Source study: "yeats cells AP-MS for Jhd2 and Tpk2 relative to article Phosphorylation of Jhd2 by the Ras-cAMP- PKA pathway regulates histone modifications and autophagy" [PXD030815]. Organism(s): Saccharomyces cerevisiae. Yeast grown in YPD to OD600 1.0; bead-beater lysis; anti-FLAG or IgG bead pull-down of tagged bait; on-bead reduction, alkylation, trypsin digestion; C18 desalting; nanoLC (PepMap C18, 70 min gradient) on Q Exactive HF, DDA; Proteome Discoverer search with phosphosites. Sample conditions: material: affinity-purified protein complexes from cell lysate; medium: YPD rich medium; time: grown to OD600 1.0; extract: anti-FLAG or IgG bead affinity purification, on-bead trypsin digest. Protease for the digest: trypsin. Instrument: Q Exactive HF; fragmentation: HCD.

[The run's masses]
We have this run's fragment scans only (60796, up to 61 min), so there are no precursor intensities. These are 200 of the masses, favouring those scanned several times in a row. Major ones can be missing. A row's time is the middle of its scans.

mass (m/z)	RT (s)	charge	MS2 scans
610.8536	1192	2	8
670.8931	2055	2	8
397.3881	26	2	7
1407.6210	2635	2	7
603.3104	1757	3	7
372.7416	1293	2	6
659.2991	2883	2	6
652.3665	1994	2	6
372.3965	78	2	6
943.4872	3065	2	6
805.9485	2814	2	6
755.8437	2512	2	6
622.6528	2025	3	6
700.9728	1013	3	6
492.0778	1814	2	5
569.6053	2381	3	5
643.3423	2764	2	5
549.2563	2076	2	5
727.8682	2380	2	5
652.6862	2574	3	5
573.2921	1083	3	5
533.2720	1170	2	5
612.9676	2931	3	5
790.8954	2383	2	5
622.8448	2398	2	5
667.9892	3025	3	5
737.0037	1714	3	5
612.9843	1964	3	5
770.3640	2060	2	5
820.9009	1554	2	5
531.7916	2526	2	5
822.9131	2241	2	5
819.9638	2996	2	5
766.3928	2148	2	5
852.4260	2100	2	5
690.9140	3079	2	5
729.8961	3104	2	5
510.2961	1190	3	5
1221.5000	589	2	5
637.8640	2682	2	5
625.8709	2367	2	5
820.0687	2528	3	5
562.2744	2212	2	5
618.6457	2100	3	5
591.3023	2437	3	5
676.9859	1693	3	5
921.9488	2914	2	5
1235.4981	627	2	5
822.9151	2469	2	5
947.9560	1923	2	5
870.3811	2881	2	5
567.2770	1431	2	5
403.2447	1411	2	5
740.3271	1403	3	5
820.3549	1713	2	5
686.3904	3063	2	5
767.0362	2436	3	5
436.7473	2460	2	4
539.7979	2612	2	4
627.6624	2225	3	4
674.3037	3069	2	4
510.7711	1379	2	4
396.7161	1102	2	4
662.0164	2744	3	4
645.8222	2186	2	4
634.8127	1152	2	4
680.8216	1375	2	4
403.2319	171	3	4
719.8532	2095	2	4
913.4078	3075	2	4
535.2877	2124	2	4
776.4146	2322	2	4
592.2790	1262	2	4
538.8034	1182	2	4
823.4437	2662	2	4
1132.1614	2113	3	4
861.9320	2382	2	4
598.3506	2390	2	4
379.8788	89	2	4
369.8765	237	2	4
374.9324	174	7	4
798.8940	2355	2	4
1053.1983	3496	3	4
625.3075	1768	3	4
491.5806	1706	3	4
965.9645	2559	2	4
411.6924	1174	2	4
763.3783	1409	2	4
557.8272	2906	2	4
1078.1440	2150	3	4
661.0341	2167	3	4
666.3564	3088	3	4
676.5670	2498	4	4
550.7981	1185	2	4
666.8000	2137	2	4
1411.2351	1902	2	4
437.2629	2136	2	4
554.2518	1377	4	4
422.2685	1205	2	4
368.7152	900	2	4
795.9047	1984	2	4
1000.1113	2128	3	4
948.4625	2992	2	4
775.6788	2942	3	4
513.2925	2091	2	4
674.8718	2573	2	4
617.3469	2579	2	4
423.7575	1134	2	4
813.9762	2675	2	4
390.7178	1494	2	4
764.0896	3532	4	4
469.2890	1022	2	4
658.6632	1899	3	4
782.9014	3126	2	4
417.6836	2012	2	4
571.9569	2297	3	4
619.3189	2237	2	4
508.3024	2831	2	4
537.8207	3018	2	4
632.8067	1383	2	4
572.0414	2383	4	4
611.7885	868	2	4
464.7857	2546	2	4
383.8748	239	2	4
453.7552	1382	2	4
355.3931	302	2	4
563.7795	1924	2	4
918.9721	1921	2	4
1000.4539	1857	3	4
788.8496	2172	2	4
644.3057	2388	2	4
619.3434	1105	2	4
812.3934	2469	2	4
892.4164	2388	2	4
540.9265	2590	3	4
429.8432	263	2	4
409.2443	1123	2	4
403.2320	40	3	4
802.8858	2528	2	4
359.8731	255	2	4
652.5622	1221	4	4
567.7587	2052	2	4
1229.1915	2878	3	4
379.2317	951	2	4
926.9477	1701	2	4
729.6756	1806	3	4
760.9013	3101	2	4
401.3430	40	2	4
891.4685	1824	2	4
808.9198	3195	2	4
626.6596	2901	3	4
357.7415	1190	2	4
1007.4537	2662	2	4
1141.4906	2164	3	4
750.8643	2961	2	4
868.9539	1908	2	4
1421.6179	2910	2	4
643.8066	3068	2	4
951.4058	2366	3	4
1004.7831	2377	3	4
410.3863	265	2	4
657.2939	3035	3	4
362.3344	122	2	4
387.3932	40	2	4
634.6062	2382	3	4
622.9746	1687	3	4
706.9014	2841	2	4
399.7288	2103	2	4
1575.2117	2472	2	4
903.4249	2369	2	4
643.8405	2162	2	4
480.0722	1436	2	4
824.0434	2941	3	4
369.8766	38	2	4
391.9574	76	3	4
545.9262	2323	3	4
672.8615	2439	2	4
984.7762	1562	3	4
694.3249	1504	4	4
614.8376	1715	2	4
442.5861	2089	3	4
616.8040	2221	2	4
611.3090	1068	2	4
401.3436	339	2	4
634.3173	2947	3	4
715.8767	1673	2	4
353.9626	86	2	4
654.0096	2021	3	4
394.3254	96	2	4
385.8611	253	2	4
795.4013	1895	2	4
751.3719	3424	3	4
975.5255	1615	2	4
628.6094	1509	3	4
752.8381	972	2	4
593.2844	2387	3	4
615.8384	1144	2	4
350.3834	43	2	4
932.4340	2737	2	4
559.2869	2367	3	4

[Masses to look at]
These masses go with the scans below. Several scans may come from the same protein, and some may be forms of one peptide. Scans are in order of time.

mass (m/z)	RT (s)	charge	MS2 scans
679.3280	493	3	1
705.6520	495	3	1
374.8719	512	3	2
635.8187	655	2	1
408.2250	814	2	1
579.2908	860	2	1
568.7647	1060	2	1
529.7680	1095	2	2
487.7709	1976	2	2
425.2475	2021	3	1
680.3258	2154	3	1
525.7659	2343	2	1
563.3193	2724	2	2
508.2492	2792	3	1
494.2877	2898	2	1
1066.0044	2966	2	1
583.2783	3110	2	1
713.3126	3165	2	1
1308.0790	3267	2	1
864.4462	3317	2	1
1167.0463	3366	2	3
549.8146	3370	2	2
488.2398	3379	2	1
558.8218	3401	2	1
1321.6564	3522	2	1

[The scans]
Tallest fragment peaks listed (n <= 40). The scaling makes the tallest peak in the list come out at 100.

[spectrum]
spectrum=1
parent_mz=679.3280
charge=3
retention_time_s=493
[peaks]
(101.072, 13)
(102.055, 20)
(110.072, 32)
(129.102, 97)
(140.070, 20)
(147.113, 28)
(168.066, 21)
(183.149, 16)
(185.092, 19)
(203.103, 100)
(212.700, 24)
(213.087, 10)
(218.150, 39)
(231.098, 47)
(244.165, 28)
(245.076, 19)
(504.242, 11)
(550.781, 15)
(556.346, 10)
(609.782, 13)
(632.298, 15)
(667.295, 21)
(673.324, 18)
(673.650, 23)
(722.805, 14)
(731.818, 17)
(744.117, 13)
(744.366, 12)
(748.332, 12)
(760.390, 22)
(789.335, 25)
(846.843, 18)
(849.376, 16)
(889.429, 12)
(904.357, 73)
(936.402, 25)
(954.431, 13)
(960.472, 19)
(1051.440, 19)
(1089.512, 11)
Ions assigned:
- immonium Q, 101.072
- immonium E, 102.055
- y1-H2O, 129.102
- y1, 147.113
- y2, 244.165
- b11++, 550.781
- b5, 556.346
- parent-H2O+++, 673.324
- parent-NH3+++, 673.650
- y14-H2O++, 731.818
- y6, 748.332
- y7, 849.376
- y8, 936.402
- y18++, 954.431
- y9, 1051.440
Top candidate: KGEIKPSSGTN(+0.98)STEC(+57.02)QSPK (85%)
Source protein: 5'-3' exoribonuclease 1 (XRN1, P22147)

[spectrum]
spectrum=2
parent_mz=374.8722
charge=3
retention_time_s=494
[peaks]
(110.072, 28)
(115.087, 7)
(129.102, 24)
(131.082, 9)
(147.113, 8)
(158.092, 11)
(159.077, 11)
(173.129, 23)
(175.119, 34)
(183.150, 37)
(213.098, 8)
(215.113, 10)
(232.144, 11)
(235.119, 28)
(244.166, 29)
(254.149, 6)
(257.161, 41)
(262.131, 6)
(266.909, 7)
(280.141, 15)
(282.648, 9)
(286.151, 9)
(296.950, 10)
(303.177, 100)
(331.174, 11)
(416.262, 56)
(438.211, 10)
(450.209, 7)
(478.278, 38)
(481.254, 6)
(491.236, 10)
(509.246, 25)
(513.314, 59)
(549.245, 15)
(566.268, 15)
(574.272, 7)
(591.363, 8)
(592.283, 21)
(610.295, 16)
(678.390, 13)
Ions assigned:
- immonium H, 110.072
- a2, 115.087
- internal TG-CO, 131.082
- y1-NH3, 158.092
- internal TG, 159.077
- y1, 175.119
- y2-NH3, 215.113
- y5++, 257.161
- b3-H2O, 262.131
- b3, 280.141
- y3-NH3, 286.151
- y3, 303.177
- y4, 416.262
- b5, 438.211
- a6, 481.254
- b6-H2O, 491.236
- b6, 509.246
- y5, 513.314
- b7-H2O, 592.283
- b7, 610.295
Top candidate: AAHTGATPIAGR (99%)
Source protein: Small ribosomal subunit protein uS2B (RPS0B, P46654) (or a close relative)

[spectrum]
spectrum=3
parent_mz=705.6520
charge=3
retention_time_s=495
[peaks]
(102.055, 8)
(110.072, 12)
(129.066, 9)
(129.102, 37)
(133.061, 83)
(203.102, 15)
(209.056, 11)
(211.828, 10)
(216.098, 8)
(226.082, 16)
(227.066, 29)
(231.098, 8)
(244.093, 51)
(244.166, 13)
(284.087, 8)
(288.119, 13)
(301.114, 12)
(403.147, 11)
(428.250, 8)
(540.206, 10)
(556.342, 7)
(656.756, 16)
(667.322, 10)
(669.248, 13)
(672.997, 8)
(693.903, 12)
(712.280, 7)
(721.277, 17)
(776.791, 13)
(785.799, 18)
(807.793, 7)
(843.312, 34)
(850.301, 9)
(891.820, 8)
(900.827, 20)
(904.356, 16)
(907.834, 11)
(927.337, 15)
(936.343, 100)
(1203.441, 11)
Ions assigned:
- immonium E, 102.055
- y1-H2O, 129.102
- y2, 244.166
- b4, 428.250
- b5, 556.342
- parent-H3PO4+++, 672.997
Top candidate: KGEIKPSSGTNSTEC(+57.02)QS(+79.97)PK (40%) / KGEIKPSSGTNS(+79.97)TEC(+57.02)QSPK (5%)
Too few site-determining ions to place the modification firmly.
Source protein: 5'-3' exoribonuclease 1 (XRN1, P22147), if the peptide is right

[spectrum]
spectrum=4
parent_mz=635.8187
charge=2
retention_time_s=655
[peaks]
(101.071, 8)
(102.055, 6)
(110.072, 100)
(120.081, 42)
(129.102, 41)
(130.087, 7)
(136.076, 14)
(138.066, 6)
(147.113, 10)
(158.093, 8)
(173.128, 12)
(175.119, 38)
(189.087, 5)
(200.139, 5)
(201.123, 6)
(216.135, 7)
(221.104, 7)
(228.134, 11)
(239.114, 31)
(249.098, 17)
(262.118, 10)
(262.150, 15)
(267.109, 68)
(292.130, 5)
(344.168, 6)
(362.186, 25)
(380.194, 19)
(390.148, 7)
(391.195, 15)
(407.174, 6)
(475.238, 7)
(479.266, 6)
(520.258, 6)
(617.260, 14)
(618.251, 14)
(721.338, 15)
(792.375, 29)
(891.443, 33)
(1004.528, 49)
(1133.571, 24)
Ions assigned:
- immonium E, 102.055
- immonium H, 110.072
- immonium F, 120.081
- y1-NH3, 158.093
- y1, 175.119
- internal VAG, 228.134
- a2, 239.114
- b2-H2O, 249.098
- internal NF, 262.118
- b2, 267.109
- b3-H2O, 362.186
- b3, 380.194
- b4, 479.266
- y7, 721.338
- y8, 792.375
- y9, 891.443
- y10, 1004.528
- y11, 1133.571
Top candidate: HEIVAGNNFGGR (99%)
Source protein: 5'-3' exoribonuclease 1 (XRN1, P22147)

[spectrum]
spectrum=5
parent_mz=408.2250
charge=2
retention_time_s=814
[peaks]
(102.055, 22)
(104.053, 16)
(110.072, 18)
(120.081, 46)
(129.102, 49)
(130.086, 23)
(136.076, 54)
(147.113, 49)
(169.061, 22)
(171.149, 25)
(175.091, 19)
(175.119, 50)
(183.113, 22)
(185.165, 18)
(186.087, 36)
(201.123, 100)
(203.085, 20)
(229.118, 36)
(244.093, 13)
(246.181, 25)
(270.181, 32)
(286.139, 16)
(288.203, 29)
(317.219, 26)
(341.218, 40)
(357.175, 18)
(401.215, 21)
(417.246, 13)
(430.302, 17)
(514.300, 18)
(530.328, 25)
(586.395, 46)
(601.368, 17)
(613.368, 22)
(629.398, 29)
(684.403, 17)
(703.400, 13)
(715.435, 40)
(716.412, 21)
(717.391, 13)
Ions assigned:
- immonium E, 102.055
- immonium M, 104.053
- a2, 175.091
- y1, 175.119
- b2, 203.085
- y3, 401.215
- y4, 514.300
- y5, 613.368
- y6, 684.403
Top candidate: MAVLPER (99%)
Source protein: 5'-3' exoribonuclease 1 (XRN1, P22147)

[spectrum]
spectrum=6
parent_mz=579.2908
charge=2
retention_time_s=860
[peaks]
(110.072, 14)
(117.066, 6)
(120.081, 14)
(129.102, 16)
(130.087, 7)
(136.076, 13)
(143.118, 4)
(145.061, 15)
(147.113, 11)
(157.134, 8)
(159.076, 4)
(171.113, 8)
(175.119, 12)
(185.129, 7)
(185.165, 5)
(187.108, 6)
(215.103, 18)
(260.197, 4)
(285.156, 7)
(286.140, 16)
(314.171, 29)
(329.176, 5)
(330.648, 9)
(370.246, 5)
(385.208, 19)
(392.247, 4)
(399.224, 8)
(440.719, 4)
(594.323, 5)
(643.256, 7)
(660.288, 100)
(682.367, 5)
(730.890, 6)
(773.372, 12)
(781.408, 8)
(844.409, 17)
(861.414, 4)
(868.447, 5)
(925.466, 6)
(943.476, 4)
Ions assigned:
- internal VA-CO, 143.118
- internal AI-CO, 157.134
- internal VA, 171.113
- y1, 175.119
- internal AI, 185.129
- a2, 187.108
- b2, 215.103
- internal DVA, 286.140
- b3, 314.171
- y5++, 330.648
- b4, 385.208
- internal DVAI, 399.224
- y5-NH3, 643.256
- y5, 660.288
- y6, 773.372
- y7, 844.409
- y8, 943.476
Top candidate: VDVAIPC(+57.02)NNR (99%)
Source protein: Small ribosomal subunit protein uS2B (RPS0B, P46654) (or a close relative)

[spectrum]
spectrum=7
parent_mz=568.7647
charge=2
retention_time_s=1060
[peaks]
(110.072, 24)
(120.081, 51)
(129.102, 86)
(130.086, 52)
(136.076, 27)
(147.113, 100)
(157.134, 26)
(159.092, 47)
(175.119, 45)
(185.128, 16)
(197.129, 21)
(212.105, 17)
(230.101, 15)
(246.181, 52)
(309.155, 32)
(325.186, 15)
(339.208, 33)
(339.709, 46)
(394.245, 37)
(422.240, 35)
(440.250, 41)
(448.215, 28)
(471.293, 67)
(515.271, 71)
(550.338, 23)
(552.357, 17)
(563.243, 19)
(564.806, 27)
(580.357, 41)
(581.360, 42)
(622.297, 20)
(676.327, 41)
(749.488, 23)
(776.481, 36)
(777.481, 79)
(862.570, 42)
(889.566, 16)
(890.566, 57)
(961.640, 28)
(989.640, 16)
Ions assigned: none made
Top candidate: no peptide assigned

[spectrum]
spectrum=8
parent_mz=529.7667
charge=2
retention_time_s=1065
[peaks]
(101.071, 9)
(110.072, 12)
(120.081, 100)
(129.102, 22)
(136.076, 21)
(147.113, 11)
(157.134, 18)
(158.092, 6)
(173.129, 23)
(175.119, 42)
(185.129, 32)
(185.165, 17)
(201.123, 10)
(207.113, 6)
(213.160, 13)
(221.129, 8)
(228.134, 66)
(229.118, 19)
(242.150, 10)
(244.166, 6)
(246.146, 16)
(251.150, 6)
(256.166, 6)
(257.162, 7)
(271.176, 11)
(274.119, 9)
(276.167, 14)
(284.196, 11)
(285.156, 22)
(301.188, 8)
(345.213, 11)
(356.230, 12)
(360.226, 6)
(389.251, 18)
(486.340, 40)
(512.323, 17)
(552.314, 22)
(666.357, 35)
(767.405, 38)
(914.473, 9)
Ions assigned:
- immonium F, 120.081
- immonium Y, 136.076
- y1-NH3, 158.092
- y1, 175.119
- b3-H2O, 274.119
- y2, 276.167
- y3, 389.251
- y4, 552.314
- y5, 666.357
- y6, 767.405
- y7, 914.473
Top candidate: GSFTNYITR (99%)
Source protein: Small ribosomal subunit protein uS2B (RPS0B, P46654) (or a close relative)

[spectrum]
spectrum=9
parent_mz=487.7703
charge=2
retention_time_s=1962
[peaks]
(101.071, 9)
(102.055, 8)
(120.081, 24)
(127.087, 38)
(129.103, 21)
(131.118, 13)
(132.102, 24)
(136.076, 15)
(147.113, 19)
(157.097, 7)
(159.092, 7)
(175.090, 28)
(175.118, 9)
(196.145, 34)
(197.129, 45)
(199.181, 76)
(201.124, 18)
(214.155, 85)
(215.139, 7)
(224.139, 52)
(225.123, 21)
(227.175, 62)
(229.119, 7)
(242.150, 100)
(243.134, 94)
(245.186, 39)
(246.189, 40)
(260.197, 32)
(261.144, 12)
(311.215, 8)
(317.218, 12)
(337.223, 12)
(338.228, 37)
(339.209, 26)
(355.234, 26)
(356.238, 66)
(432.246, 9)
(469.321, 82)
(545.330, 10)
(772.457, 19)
Ions assigned:
- y1-H2O, 129.103
- y1, 147.113
- a2, 175.090
- y2, 260.197
- y3, 317.218
- y4, 432.246
- y5, 545.330
- y7, 772.457
Top candidate: AMNLLDGIK (90%)
Source protein: 5'-3' exoribonuclease 1 (XRN1, P22147)

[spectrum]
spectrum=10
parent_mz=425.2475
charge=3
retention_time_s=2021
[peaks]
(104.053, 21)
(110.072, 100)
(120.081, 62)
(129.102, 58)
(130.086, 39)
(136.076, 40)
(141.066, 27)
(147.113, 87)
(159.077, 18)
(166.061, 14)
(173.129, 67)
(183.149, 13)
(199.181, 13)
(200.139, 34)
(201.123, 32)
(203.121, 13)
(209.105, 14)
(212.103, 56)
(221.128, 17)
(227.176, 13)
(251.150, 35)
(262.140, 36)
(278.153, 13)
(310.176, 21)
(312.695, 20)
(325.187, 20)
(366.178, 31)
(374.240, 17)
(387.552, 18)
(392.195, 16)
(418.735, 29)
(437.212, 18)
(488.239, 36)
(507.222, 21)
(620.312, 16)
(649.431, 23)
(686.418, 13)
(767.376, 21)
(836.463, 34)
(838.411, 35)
Ions assigned:
- immonium H, 110.072
- y1-H2O, 129.102
- y1-NH3, 130.086
- y1, 147.113
- a2, 183.149
- y5++, 312.695
- b3, 325.187
- internal DLH, 366.178
- y3, 374.240
- y10+++, 387.552
- y7++, 418.735
- y7, 836.463
Top candidate: LPNLPDLHLNK (99%)
Source protein: 5'-3' exoribonuclease 1 (XRN1, P22147)

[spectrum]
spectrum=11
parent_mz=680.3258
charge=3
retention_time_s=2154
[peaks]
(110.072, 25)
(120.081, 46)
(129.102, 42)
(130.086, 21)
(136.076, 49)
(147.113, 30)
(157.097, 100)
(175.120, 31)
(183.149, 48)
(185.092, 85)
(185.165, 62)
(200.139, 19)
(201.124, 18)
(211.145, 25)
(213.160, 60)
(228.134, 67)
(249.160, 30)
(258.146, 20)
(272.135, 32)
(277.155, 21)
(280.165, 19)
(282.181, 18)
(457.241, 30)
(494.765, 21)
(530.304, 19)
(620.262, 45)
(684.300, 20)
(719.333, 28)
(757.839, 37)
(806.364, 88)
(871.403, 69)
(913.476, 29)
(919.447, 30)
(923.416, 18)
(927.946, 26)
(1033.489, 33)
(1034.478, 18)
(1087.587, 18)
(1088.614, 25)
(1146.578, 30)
Ions assigned:
- immonium H, 110.072
- immonium F, 120.081
- y1-H2O, 129.102
- y1-NH3, 130.086
- y1, 147.113
- a2, 157.097
- b2, 185.092
- internal LGG, 228.134
- y2-H2O, 258.146
- b3-H2O, 280.165
- y11++, 684.300
- y12++, 757.839
- y15++, 871.403
- y7, 923.416
- y16++, 927.946
Top candidate: SPLGGIFSDIEHNHC(+57.02)VEK (90%)
Source protein: 5'-3' exoribonuclease 1 (XRN1, P22147)

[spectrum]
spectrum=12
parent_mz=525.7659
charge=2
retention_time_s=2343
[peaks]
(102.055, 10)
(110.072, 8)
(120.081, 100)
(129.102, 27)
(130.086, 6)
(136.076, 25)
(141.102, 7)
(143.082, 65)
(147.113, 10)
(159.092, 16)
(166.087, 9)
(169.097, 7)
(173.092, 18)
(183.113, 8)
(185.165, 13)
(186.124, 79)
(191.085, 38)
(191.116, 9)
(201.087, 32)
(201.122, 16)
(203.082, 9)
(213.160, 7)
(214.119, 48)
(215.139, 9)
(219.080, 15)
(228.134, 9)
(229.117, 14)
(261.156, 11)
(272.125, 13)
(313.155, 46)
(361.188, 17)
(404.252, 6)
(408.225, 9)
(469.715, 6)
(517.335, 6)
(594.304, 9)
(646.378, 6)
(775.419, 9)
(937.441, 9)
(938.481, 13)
Ions assigned:
- immonium E, 102.055
- immonium F, 120.081
- y1-H2O, 129.102
- y1-NH3, 130.086
- y1, 147.113
- immonium W, 159.092
- a2, 201.122
- b2, 229.117
- y2, 261.156
- y3, 408.225
- y4, 594.304
- y7, 937.441
Top candidate: IDVEWFNK (95%)
Source protein: 5'-3' exoribonuclease 1 (XRN1, P22147)

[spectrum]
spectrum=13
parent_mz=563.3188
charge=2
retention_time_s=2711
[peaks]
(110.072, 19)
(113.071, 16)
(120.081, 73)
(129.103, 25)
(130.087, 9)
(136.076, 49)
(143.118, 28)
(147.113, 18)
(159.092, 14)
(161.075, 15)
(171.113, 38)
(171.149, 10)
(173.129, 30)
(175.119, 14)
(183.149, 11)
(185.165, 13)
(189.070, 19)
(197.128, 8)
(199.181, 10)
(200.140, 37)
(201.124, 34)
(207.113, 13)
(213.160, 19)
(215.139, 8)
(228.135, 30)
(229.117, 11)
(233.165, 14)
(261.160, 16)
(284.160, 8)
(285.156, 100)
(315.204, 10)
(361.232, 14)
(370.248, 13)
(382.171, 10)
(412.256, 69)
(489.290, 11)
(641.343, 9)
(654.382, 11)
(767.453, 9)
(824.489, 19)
Ions assigned:
- y1-H2O, 129.103
- y1-NH3, 130.087
- y1, 147.113
- a2, 161.075
- b2, 189.070
- y2-H2O, 200.140
- y2-NH3, 201.124
- y3, 315.204
- y4, 412.256
- y6, 654.382
- y8, 824.489
Top candidate: GMLGLLEPPAK (99%)
Source protein: DNA-directed RNA polymerase III subunit RPC1 (RPO31, P04051)

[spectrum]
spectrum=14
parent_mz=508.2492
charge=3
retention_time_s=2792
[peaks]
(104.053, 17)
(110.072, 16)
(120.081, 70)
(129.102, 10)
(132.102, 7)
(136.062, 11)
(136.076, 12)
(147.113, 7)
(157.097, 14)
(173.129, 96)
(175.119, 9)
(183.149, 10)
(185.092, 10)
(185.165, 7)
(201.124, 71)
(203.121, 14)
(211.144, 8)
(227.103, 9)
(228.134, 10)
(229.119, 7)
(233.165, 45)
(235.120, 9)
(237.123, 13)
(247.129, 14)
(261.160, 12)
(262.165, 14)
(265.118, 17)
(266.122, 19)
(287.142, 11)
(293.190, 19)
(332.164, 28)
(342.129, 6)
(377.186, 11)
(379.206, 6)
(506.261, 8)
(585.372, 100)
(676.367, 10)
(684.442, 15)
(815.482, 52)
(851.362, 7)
Ions assigned:
- immonium H, 110.072
- immonium F, 120.081
- a2, 157.097
- b2, 185.092
- y7, 851.362
Top candidate: SPLGGIFSDIEHNH (35%)
Source protein: 5'-3' exoribonuclease 1 (XRN1, P22147), if the peptide is right

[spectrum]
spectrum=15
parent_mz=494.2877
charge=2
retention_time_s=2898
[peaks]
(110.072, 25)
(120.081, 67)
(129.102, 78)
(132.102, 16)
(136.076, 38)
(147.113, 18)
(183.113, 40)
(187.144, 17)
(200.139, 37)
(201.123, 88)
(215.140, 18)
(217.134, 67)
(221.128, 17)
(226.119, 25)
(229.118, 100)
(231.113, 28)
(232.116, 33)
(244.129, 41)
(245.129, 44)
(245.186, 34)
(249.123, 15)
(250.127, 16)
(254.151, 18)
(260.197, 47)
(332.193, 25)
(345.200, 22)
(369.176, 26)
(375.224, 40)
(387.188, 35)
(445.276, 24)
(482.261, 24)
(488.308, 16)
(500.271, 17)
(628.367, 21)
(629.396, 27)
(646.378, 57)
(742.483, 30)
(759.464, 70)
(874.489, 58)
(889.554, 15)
Ions assigned:
- y1, 132.102
- a2, 201.123
- b2, 229.118
- y2, 260.197
- y3, 375.224
- internal DLGT, 387.188
- b5-H2O, 482.261
- y4, 488.308
- b5, 500.271
- y6-H2O, 628.367
- y6, 646.378
- y7, 759.464
- y8, 874.489
Top candidate: IDLGTIDKL (99%)
Source protein: DNA-directed RNA polymerase III subunit RPC1 (RPO31, P04051)

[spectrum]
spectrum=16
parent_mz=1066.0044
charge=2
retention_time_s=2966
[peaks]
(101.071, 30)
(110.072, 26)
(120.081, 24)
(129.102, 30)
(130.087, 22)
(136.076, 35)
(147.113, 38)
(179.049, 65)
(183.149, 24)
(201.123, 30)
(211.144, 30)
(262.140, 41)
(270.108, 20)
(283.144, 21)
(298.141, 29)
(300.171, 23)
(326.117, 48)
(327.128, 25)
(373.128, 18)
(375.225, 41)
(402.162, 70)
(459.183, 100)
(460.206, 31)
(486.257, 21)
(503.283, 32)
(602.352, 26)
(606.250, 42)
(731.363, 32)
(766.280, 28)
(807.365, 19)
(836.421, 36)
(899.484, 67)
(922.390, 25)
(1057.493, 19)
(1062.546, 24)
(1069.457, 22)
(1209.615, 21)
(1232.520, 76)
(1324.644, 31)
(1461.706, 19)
Ions assigned:
- immonium Q, 101.071
- immonium H, 110.072
- immonium F, 120.081
- y1-H2O, 129.102
- y1-NH3, 130.087
- immonium Y, 136.076
- y1, 147.113
- internal PI-CO, 183.149
- internal PI, 211.144
- y2, 262.140
- internal PAE, 298.141
- y3, 375.225
- y4-NH3, 486.257
- y4, 503.283
- y5, 602.352
- b7, 807.365
- y14++, 836.421
- y8, 899.484
- b8, 922.390
- parent-NH3++, 1057.493
- y9, 1062.546
- b9, 1069.457
- y10, 1209.615
- b10, 1232.520
- y11, 1324.644
- y12, 1461.706
Top candidate: DEQSPIHDFYPAEVQLDK (99%)
Source protein: 5'-3' exoribonuclease 1 (XRN1, P22147)

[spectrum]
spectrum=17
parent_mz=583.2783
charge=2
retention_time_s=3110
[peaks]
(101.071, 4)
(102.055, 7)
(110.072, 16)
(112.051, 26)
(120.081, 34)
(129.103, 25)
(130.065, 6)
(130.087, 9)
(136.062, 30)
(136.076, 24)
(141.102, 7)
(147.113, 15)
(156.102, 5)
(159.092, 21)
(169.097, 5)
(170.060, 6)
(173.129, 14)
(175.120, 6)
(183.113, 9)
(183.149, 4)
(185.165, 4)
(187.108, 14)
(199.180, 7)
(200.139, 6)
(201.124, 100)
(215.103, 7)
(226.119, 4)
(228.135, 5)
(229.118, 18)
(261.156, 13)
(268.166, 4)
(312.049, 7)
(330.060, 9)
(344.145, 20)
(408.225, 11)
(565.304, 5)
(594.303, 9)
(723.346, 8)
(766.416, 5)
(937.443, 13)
Against scan 12, this peptide measures about 115.02 Da heavier. Recurring here: scan 12's y1, y2, y3, y4 and y7. Shifted by that mass: scan 12's b2 to 344.145 (b3 here).
Ions assigned:
- immonium E, 102.055
- immonium F, 120.081
- y1-H2O, 129.103
- y1-NH3, 130.087
- y1, 147.113
- immonium W, 159.092
- internal DV-CO, 187.108
- a2, 201.124
- internal DV, 215.103
- b2, 229.118
- y2, 261.156
- b3, 344.145
- y3, 408.225
- y4, 594.303
- y5, 723.346
- y7, 937.443
Top candidate: DIDVEWFNK (99%)
Source protein: 5'-3' exoribonuclease 1 (XRN1, P22147)

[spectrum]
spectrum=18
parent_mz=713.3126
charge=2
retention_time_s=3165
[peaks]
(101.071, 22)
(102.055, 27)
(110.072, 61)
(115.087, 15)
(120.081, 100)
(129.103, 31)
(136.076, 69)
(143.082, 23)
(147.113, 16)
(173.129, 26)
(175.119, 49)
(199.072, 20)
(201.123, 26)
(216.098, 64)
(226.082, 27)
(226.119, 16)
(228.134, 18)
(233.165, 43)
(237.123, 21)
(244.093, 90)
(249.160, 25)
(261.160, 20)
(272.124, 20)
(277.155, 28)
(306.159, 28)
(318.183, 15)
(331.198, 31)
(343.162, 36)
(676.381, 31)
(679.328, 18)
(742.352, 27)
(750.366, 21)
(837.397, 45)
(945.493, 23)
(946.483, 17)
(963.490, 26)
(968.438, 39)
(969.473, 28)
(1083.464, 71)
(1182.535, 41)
Ions assigned:
- immonium E, 102.055
- y1, 175.119
- a2, 216.098
- b2-H2O, 226.082
- b2, 244.093
- y2, 306.159
- b3, 343.162
- y5, 679.328
- y6, 750.366
- y7, 837.397
- y8, 968.438
- y9, 1083.464
- y10, 1182.535
Top candidate: NEVDMSALMEMR (99%)
Source protein: Dihydrolipoyllysine-residue succinyltransferase component of 2-oxoglutarate dehydrogenase complex, mitochondrial (KGD2, P19262)

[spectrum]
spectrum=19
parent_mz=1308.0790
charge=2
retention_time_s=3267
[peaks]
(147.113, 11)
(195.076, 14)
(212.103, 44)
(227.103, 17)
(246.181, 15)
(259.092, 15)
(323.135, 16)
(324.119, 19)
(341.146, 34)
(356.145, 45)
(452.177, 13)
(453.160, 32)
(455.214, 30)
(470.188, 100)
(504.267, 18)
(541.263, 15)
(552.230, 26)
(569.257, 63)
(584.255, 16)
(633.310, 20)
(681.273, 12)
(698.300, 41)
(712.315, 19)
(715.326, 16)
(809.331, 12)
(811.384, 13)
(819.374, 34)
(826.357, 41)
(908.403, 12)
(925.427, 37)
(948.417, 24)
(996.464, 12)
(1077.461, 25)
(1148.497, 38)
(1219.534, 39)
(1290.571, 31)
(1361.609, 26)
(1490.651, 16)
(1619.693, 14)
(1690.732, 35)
Ions assigned:
- y1, 147.113
- b2-NH3, 195.076
- b2, 212.103
- internal PE, 227.103
- y2, 246.181
- internal EE, 259.092
- b3-H2O, 323.135
- b3-NH3, 324.119
- b3, 341.146
- internal PEE, 356.145
- b4-H2O, 452.177
- b4-NH3, 453.160
- internal PEEV, 455.214
- b4, 470.188
- y4, 504.267
- a5, 541.263
- b5-NH3, 552.230
- b5, 569.257
- internal PEEVE, 584.255
- y5, 633.310
- b6-NH3, 681.273
- b6, 698.300
- internal PEEVEQ, 712.315
- b7-NH3, 809.331
- y7, 819.374
- b7, 826.357
- b8-NH3, 908.403
- b8, 925.427
- y8, 948.417
- b9, 996.464
- y9, 1077.461
- y10, 1148.497
- y11, 1219.534
- y12, 1290.571
- y13, 1361.609
- y14, 1490.651
- y15, 1619.693
- y16, 1690.732
Top candidate: NPEEVEQVAEEAAAAEEGEEEEVK (99%)
Source protein: Small ribosomal subunit protein uS2B (RPS0B, P46654)

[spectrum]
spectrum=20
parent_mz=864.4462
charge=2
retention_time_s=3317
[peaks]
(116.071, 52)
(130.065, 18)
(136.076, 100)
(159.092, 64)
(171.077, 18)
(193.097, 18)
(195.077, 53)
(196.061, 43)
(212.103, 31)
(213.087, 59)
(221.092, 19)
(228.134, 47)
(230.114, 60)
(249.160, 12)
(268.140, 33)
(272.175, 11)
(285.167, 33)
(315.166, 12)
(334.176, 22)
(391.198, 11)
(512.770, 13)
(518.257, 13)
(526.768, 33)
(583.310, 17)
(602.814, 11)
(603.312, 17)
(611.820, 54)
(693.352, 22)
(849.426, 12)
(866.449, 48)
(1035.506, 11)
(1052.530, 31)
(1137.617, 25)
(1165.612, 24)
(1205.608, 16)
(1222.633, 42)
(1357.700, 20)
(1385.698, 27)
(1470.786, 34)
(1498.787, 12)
Ions assigned:
- y1, 116.071
- immonium Y, 136.076
- immonium W, 159.092
- internal GY-CO, 193.097
- y2-H2O, 212.103
- y2-NH3, 213.087
- internal GY, 221.092
- internal IN, 228.134
- y2, 230.114
- b2-NH3, 268.140
- b2, 285.167
- internal IGY, 334.176
- internal YIN, 391.198
- b9-NH3++, 518.257
- b9++, 526.768
- b10++, 583.310
- b11-H2O++, 602.814
- b11-NH3++, 603.312
- b11++, 611.820
- b12++, 693.352
- b8-NH3, 849.426
- b8, 866.449
- b9-NH3, 1035.506
- b9, 1052.530
- a10, 1137.617
- b10, 1165.612
- b11-NH3, 1205.608
- b11, 1222.633
- a12, 1357.700
- b12, 1385.698
- a13, 1470.786
- b13, 1498.787
Top candidate: QRPGQGLEWIGYINP (99%)

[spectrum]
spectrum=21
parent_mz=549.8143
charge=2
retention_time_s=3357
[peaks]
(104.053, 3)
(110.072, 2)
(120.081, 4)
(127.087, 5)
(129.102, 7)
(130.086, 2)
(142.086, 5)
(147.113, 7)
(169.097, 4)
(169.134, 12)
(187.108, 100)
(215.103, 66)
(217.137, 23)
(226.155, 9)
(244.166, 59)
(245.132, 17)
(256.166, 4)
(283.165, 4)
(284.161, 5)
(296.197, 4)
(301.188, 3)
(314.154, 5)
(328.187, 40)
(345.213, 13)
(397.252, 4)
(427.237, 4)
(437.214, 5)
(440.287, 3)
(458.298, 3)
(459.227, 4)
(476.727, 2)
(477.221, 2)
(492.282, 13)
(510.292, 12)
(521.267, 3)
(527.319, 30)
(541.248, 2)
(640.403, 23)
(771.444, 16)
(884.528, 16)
Ions assigned:
- immonium M, 104.053
- y1-H2O, 129.102
- y1-NH3, 130.086
- y1, 147.113
- a2, 187.108
- b2, 215.103
- internal LM-CO, 217.137
- y2-H2O, 226.155
- y2, 244.166
- internal LM, 245.132
- internal S(-18.01)LT, 284.161
- internal IS(-18.01)L, 296.197
- internal MIS(-18.01), 314.154
- b3, 328.187
- y3, 345.213
- internal LMIS(-18.01), 427.237
- y4-H2O, 440.287
- y4, 458.298
- b4, 459.227
- y5-NH3, 510.292
- y5, 527.319
- y6, 640.403
- y7, 771.444
- y8, 884.528
Top candidate: DVLMIS(-18.01)LTPK (90%)

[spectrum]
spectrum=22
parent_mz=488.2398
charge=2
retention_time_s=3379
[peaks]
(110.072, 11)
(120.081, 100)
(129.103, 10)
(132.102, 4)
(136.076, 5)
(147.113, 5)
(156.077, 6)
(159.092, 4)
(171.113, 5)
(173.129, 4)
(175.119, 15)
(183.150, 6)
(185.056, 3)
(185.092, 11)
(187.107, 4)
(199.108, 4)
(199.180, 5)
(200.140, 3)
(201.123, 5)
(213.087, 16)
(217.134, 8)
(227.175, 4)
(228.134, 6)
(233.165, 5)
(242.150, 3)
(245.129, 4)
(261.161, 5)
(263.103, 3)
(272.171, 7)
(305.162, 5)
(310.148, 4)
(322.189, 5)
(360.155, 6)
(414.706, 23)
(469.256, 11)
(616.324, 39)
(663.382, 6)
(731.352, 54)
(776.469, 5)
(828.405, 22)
Ions assigned:
- immonium F, 120.081
- y1, 175.119
- internal PD-CO, 185.092
- internal PD, 213.087
- a2, 217.134
- b2, 245.129
- internal DF, 263.103
- y2-NH3, 305.162
- y2, 322.189
- b3, 360.155
- y6++, 414.706
- y3, 469.256
- y4, 616.324
- y5, 731.352
- y6, 828.405
Top candidate: FPDFFFR (99%)
Source protein: 5'-3' exoribonuclease 1 (XRN1, P22147)

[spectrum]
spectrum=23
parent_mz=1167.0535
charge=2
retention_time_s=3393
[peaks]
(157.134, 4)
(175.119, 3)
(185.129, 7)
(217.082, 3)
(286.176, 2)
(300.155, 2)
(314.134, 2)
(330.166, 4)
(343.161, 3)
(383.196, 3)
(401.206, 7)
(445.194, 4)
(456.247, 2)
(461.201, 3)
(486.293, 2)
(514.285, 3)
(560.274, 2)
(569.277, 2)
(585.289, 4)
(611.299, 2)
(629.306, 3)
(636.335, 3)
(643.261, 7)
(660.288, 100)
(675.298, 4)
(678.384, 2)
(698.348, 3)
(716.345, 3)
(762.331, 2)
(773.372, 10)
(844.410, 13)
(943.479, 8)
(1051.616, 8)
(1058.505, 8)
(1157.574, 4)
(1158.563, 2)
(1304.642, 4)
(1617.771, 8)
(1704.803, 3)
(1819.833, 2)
Compared with scan 6, the neutral mass is about 1175.53 Da heavier. Shared peaks include scan 6's y1, y5, y6, y7 and y8.
Ions assigned:
- a2, 157.134
- y1, 175.119
- b2, 185.129
- internal TD, 217.082
- b3, 286.176
- internal PSE, 314.134
- internal LTD, 330.166
- b4-H2O, 383.196
- b4, 401.206
- internal TDLD, 445.194
- internal PSEF, 461.201
- a5, 486.293
- b5, 514.285
- internal PSEFV, 560.274
- b6-H2O, 611.299
- y5-NH3, 643.261
- y5, 660.288
- internal PSEFVD, 675.298
- b7, 716.345
- y6, 773.372
- y7, 844.410
- y8, 943.479
- y9, 1058.505
- y10, 1157.574
- y11, 1304.642
- y14, 1617.771
- y15, 1704.803
- y16, 1819.833
Top candidate: ALTDLDSPSEFVDVAIPC(+57.02)NNR (99%)
Source protein: Small ribosomal subunit protein uS2B (RPS0B, P46654) (or a close relative)

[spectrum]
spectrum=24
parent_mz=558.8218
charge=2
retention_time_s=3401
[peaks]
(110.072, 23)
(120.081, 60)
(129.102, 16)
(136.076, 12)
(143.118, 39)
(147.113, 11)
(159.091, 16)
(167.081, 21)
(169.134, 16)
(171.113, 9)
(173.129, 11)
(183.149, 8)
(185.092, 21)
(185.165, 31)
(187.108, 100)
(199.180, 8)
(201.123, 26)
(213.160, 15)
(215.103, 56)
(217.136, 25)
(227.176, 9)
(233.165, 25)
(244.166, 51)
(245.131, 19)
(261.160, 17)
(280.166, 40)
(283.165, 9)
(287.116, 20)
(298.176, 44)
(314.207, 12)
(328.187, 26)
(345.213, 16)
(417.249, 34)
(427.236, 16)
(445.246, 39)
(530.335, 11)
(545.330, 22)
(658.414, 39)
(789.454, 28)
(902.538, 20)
Compared with scan 21, the neutral mass is about 18.02 Da heavier. Shared peaks include scan 21's b2, b3, y1, y2 and y3. Shifted by that mass: scan 21's y5 to 545.330, y6 to 658.414, y7 to 789.454, y8 to 902.538.
Ions assigned:
- y1-H2O, 129.102
- y1, 147.113
- a2, 187.108
- b2, 215.103
- y2, 244.166
- internal ISL, 314.207
- b3, 328.187
- y3, 345.213
- internal LMIS, 445.246
- y5, 545.330
- y6, 658.414
- y7, 789.454
- y8, 902.538
Top candidate: DVLMISLTPK (99%)

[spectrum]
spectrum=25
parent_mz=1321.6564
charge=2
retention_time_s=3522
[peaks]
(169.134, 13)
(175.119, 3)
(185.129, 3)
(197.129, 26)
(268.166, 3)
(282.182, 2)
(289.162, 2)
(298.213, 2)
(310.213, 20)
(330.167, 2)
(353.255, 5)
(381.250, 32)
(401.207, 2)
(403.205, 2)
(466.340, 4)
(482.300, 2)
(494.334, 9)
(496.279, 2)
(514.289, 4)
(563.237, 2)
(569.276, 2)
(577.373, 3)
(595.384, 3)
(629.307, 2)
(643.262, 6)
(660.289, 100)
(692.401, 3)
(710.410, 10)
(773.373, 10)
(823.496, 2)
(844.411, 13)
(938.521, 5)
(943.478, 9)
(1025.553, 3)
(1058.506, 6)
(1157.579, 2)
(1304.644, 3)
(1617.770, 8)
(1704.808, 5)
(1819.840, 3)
Compared with scan 23, this peptide measures about 309.21 Da heavier. Shared peaks include scan 23's y7, y8, y9, y10, y11, y14, y15 and y16. Moved by the same mass: that scan's b2 to 494.334 (b5 here), b3 to 595.384 (b6 here), b4 to 710.410 (b7 here), b5 to 823.496 (b8 here), b7 to 1025.553 (b10 here).
Ions assigned:
- a2, 169.134
- y1, 175.119
- internal IA, 185.129
- b2, 197.129
- internal AIP, 282.182
- y2, 289.162
- internal IAL, 298.213
- b3, 310.213
- internal LTD, 330.167
- a4, 353.255
- b4, 381.250
- internal ALTD, 401.207
- y3, 403.205
- a5, 466.340
- b5, 494.334
- y4, 563.237
- b6-H2O, 577.373
- b6, 595.384
- y5-NH3, 643.262
- y5, 660.289
- b7-H2O, 692.401
- b7, 710.410
- y6, 773.373
- b8, 823.496
- y7, 844.411
- b9, 938.521
- y8, 943.478
- b10, 1025.553
- y9, 1058.506
- y10, 1157.579
- y11, 1304.644
- y14, 1617.770
- y15, 1704.808
- y16, 1819.840
Top candidate: PVIALTDLDSPSEFVDVAIPC(+57.02)NNR (99%)
Source protein: Small ribosomal subunit protein uS2B (RPS0B, P46654) (or a close relative)

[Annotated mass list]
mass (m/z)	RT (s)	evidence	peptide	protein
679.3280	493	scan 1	KGEIKPSSGTN(+0.98)STEC(+57.02)QSPK	XRN1
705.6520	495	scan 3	KGEIKPSSGTNSTEC(+57.02)QS(+79.97)PK (only a guess)	XRN1, if the peptide is right
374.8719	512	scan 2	AAHTGATPIAGR	RPS0B (or a close relative)
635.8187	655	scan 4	HEIVAGNNFGGR	XRN1
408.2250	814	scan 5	MAVLPER	XRN1
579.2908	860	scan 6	VDVAIPC(+57.02)NNR	RPS0B (or a close relative)
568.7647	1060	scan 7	unassigned	-
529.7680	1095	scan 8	GSFTNYITR	RPS0B (or a close relative)
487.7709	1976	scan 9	AMNLLDGIK	XRN1
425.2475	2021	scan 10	LPNLPDLHLNK	XRN1
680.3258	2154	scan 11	SPLGGIFSDIEHNHC(+57.02)VEK	XRN1
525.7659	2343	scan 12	IDVEWFNK	XRN1
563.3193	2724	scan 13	GMLGLLEPPAK	RPO31
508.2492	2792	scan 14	SPLGGIFSDIEHNH (only a guess)	XRN1, if the peptide is right
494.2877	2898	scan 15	IDLGTIDKL	RPO31
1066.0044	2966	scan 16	DEQSPIHDFYPAEVQLDK	XRN1
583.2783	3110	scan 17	DIDVEWFNK	XRN1
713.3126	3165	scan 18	NEVDMSALMEMR	KGD2
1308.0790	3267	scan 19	NPEEVEQVAEEAAAAEEGEEEEVK	RPS0B
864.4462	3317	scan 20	QRPGQGLEWIGYINP	-
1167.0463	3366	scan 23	ALTDLDSPSEFVDVAIPC(+57.02)NNR	RPS0B (or a close relative)
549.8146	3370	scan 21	DVLMIS(-18.01)LTPK	-
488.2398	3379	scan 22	FPDFFFR	XRN1
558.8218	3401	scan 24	DVLMISLTPK	-
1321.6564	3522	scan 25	PVIALTDLDSPSEFVDVAIPC(+57.02)NNR	RPS0B (or a close relative)

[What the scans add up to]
- Scans 1, 4, 5, 9, 10, 11, 12, 16, 17 and 22: 10 peptides of 5'-3' exoribonuclease 1 (XRN1, P22147). These scans cover residues 293-303, 354-362, 593-599, 614-631, 691-708, 1058-1064, 1087-1095, 1206-1217 and 1494-1512 of its 1528 residues. Scans 3 and 14 may belong here too.
- Scans 2, 6, 8, 19, 23 and 25: 6 peptides of Small ribosomal subunit protein uS2B (RPS0B, P46654). These scans cover residues 90-101, 105-113, 142-165 and 206-229 of its 252 residues. 5 of the peptides could also come from a close relative.
- Scans 13 and 15: 2 peptides of DNA-directed RNA polymerase III subunit RPC1 (RPO31, P04051). These scans cover residues 1027-1037 and 1188-1196 of its 1460 residues.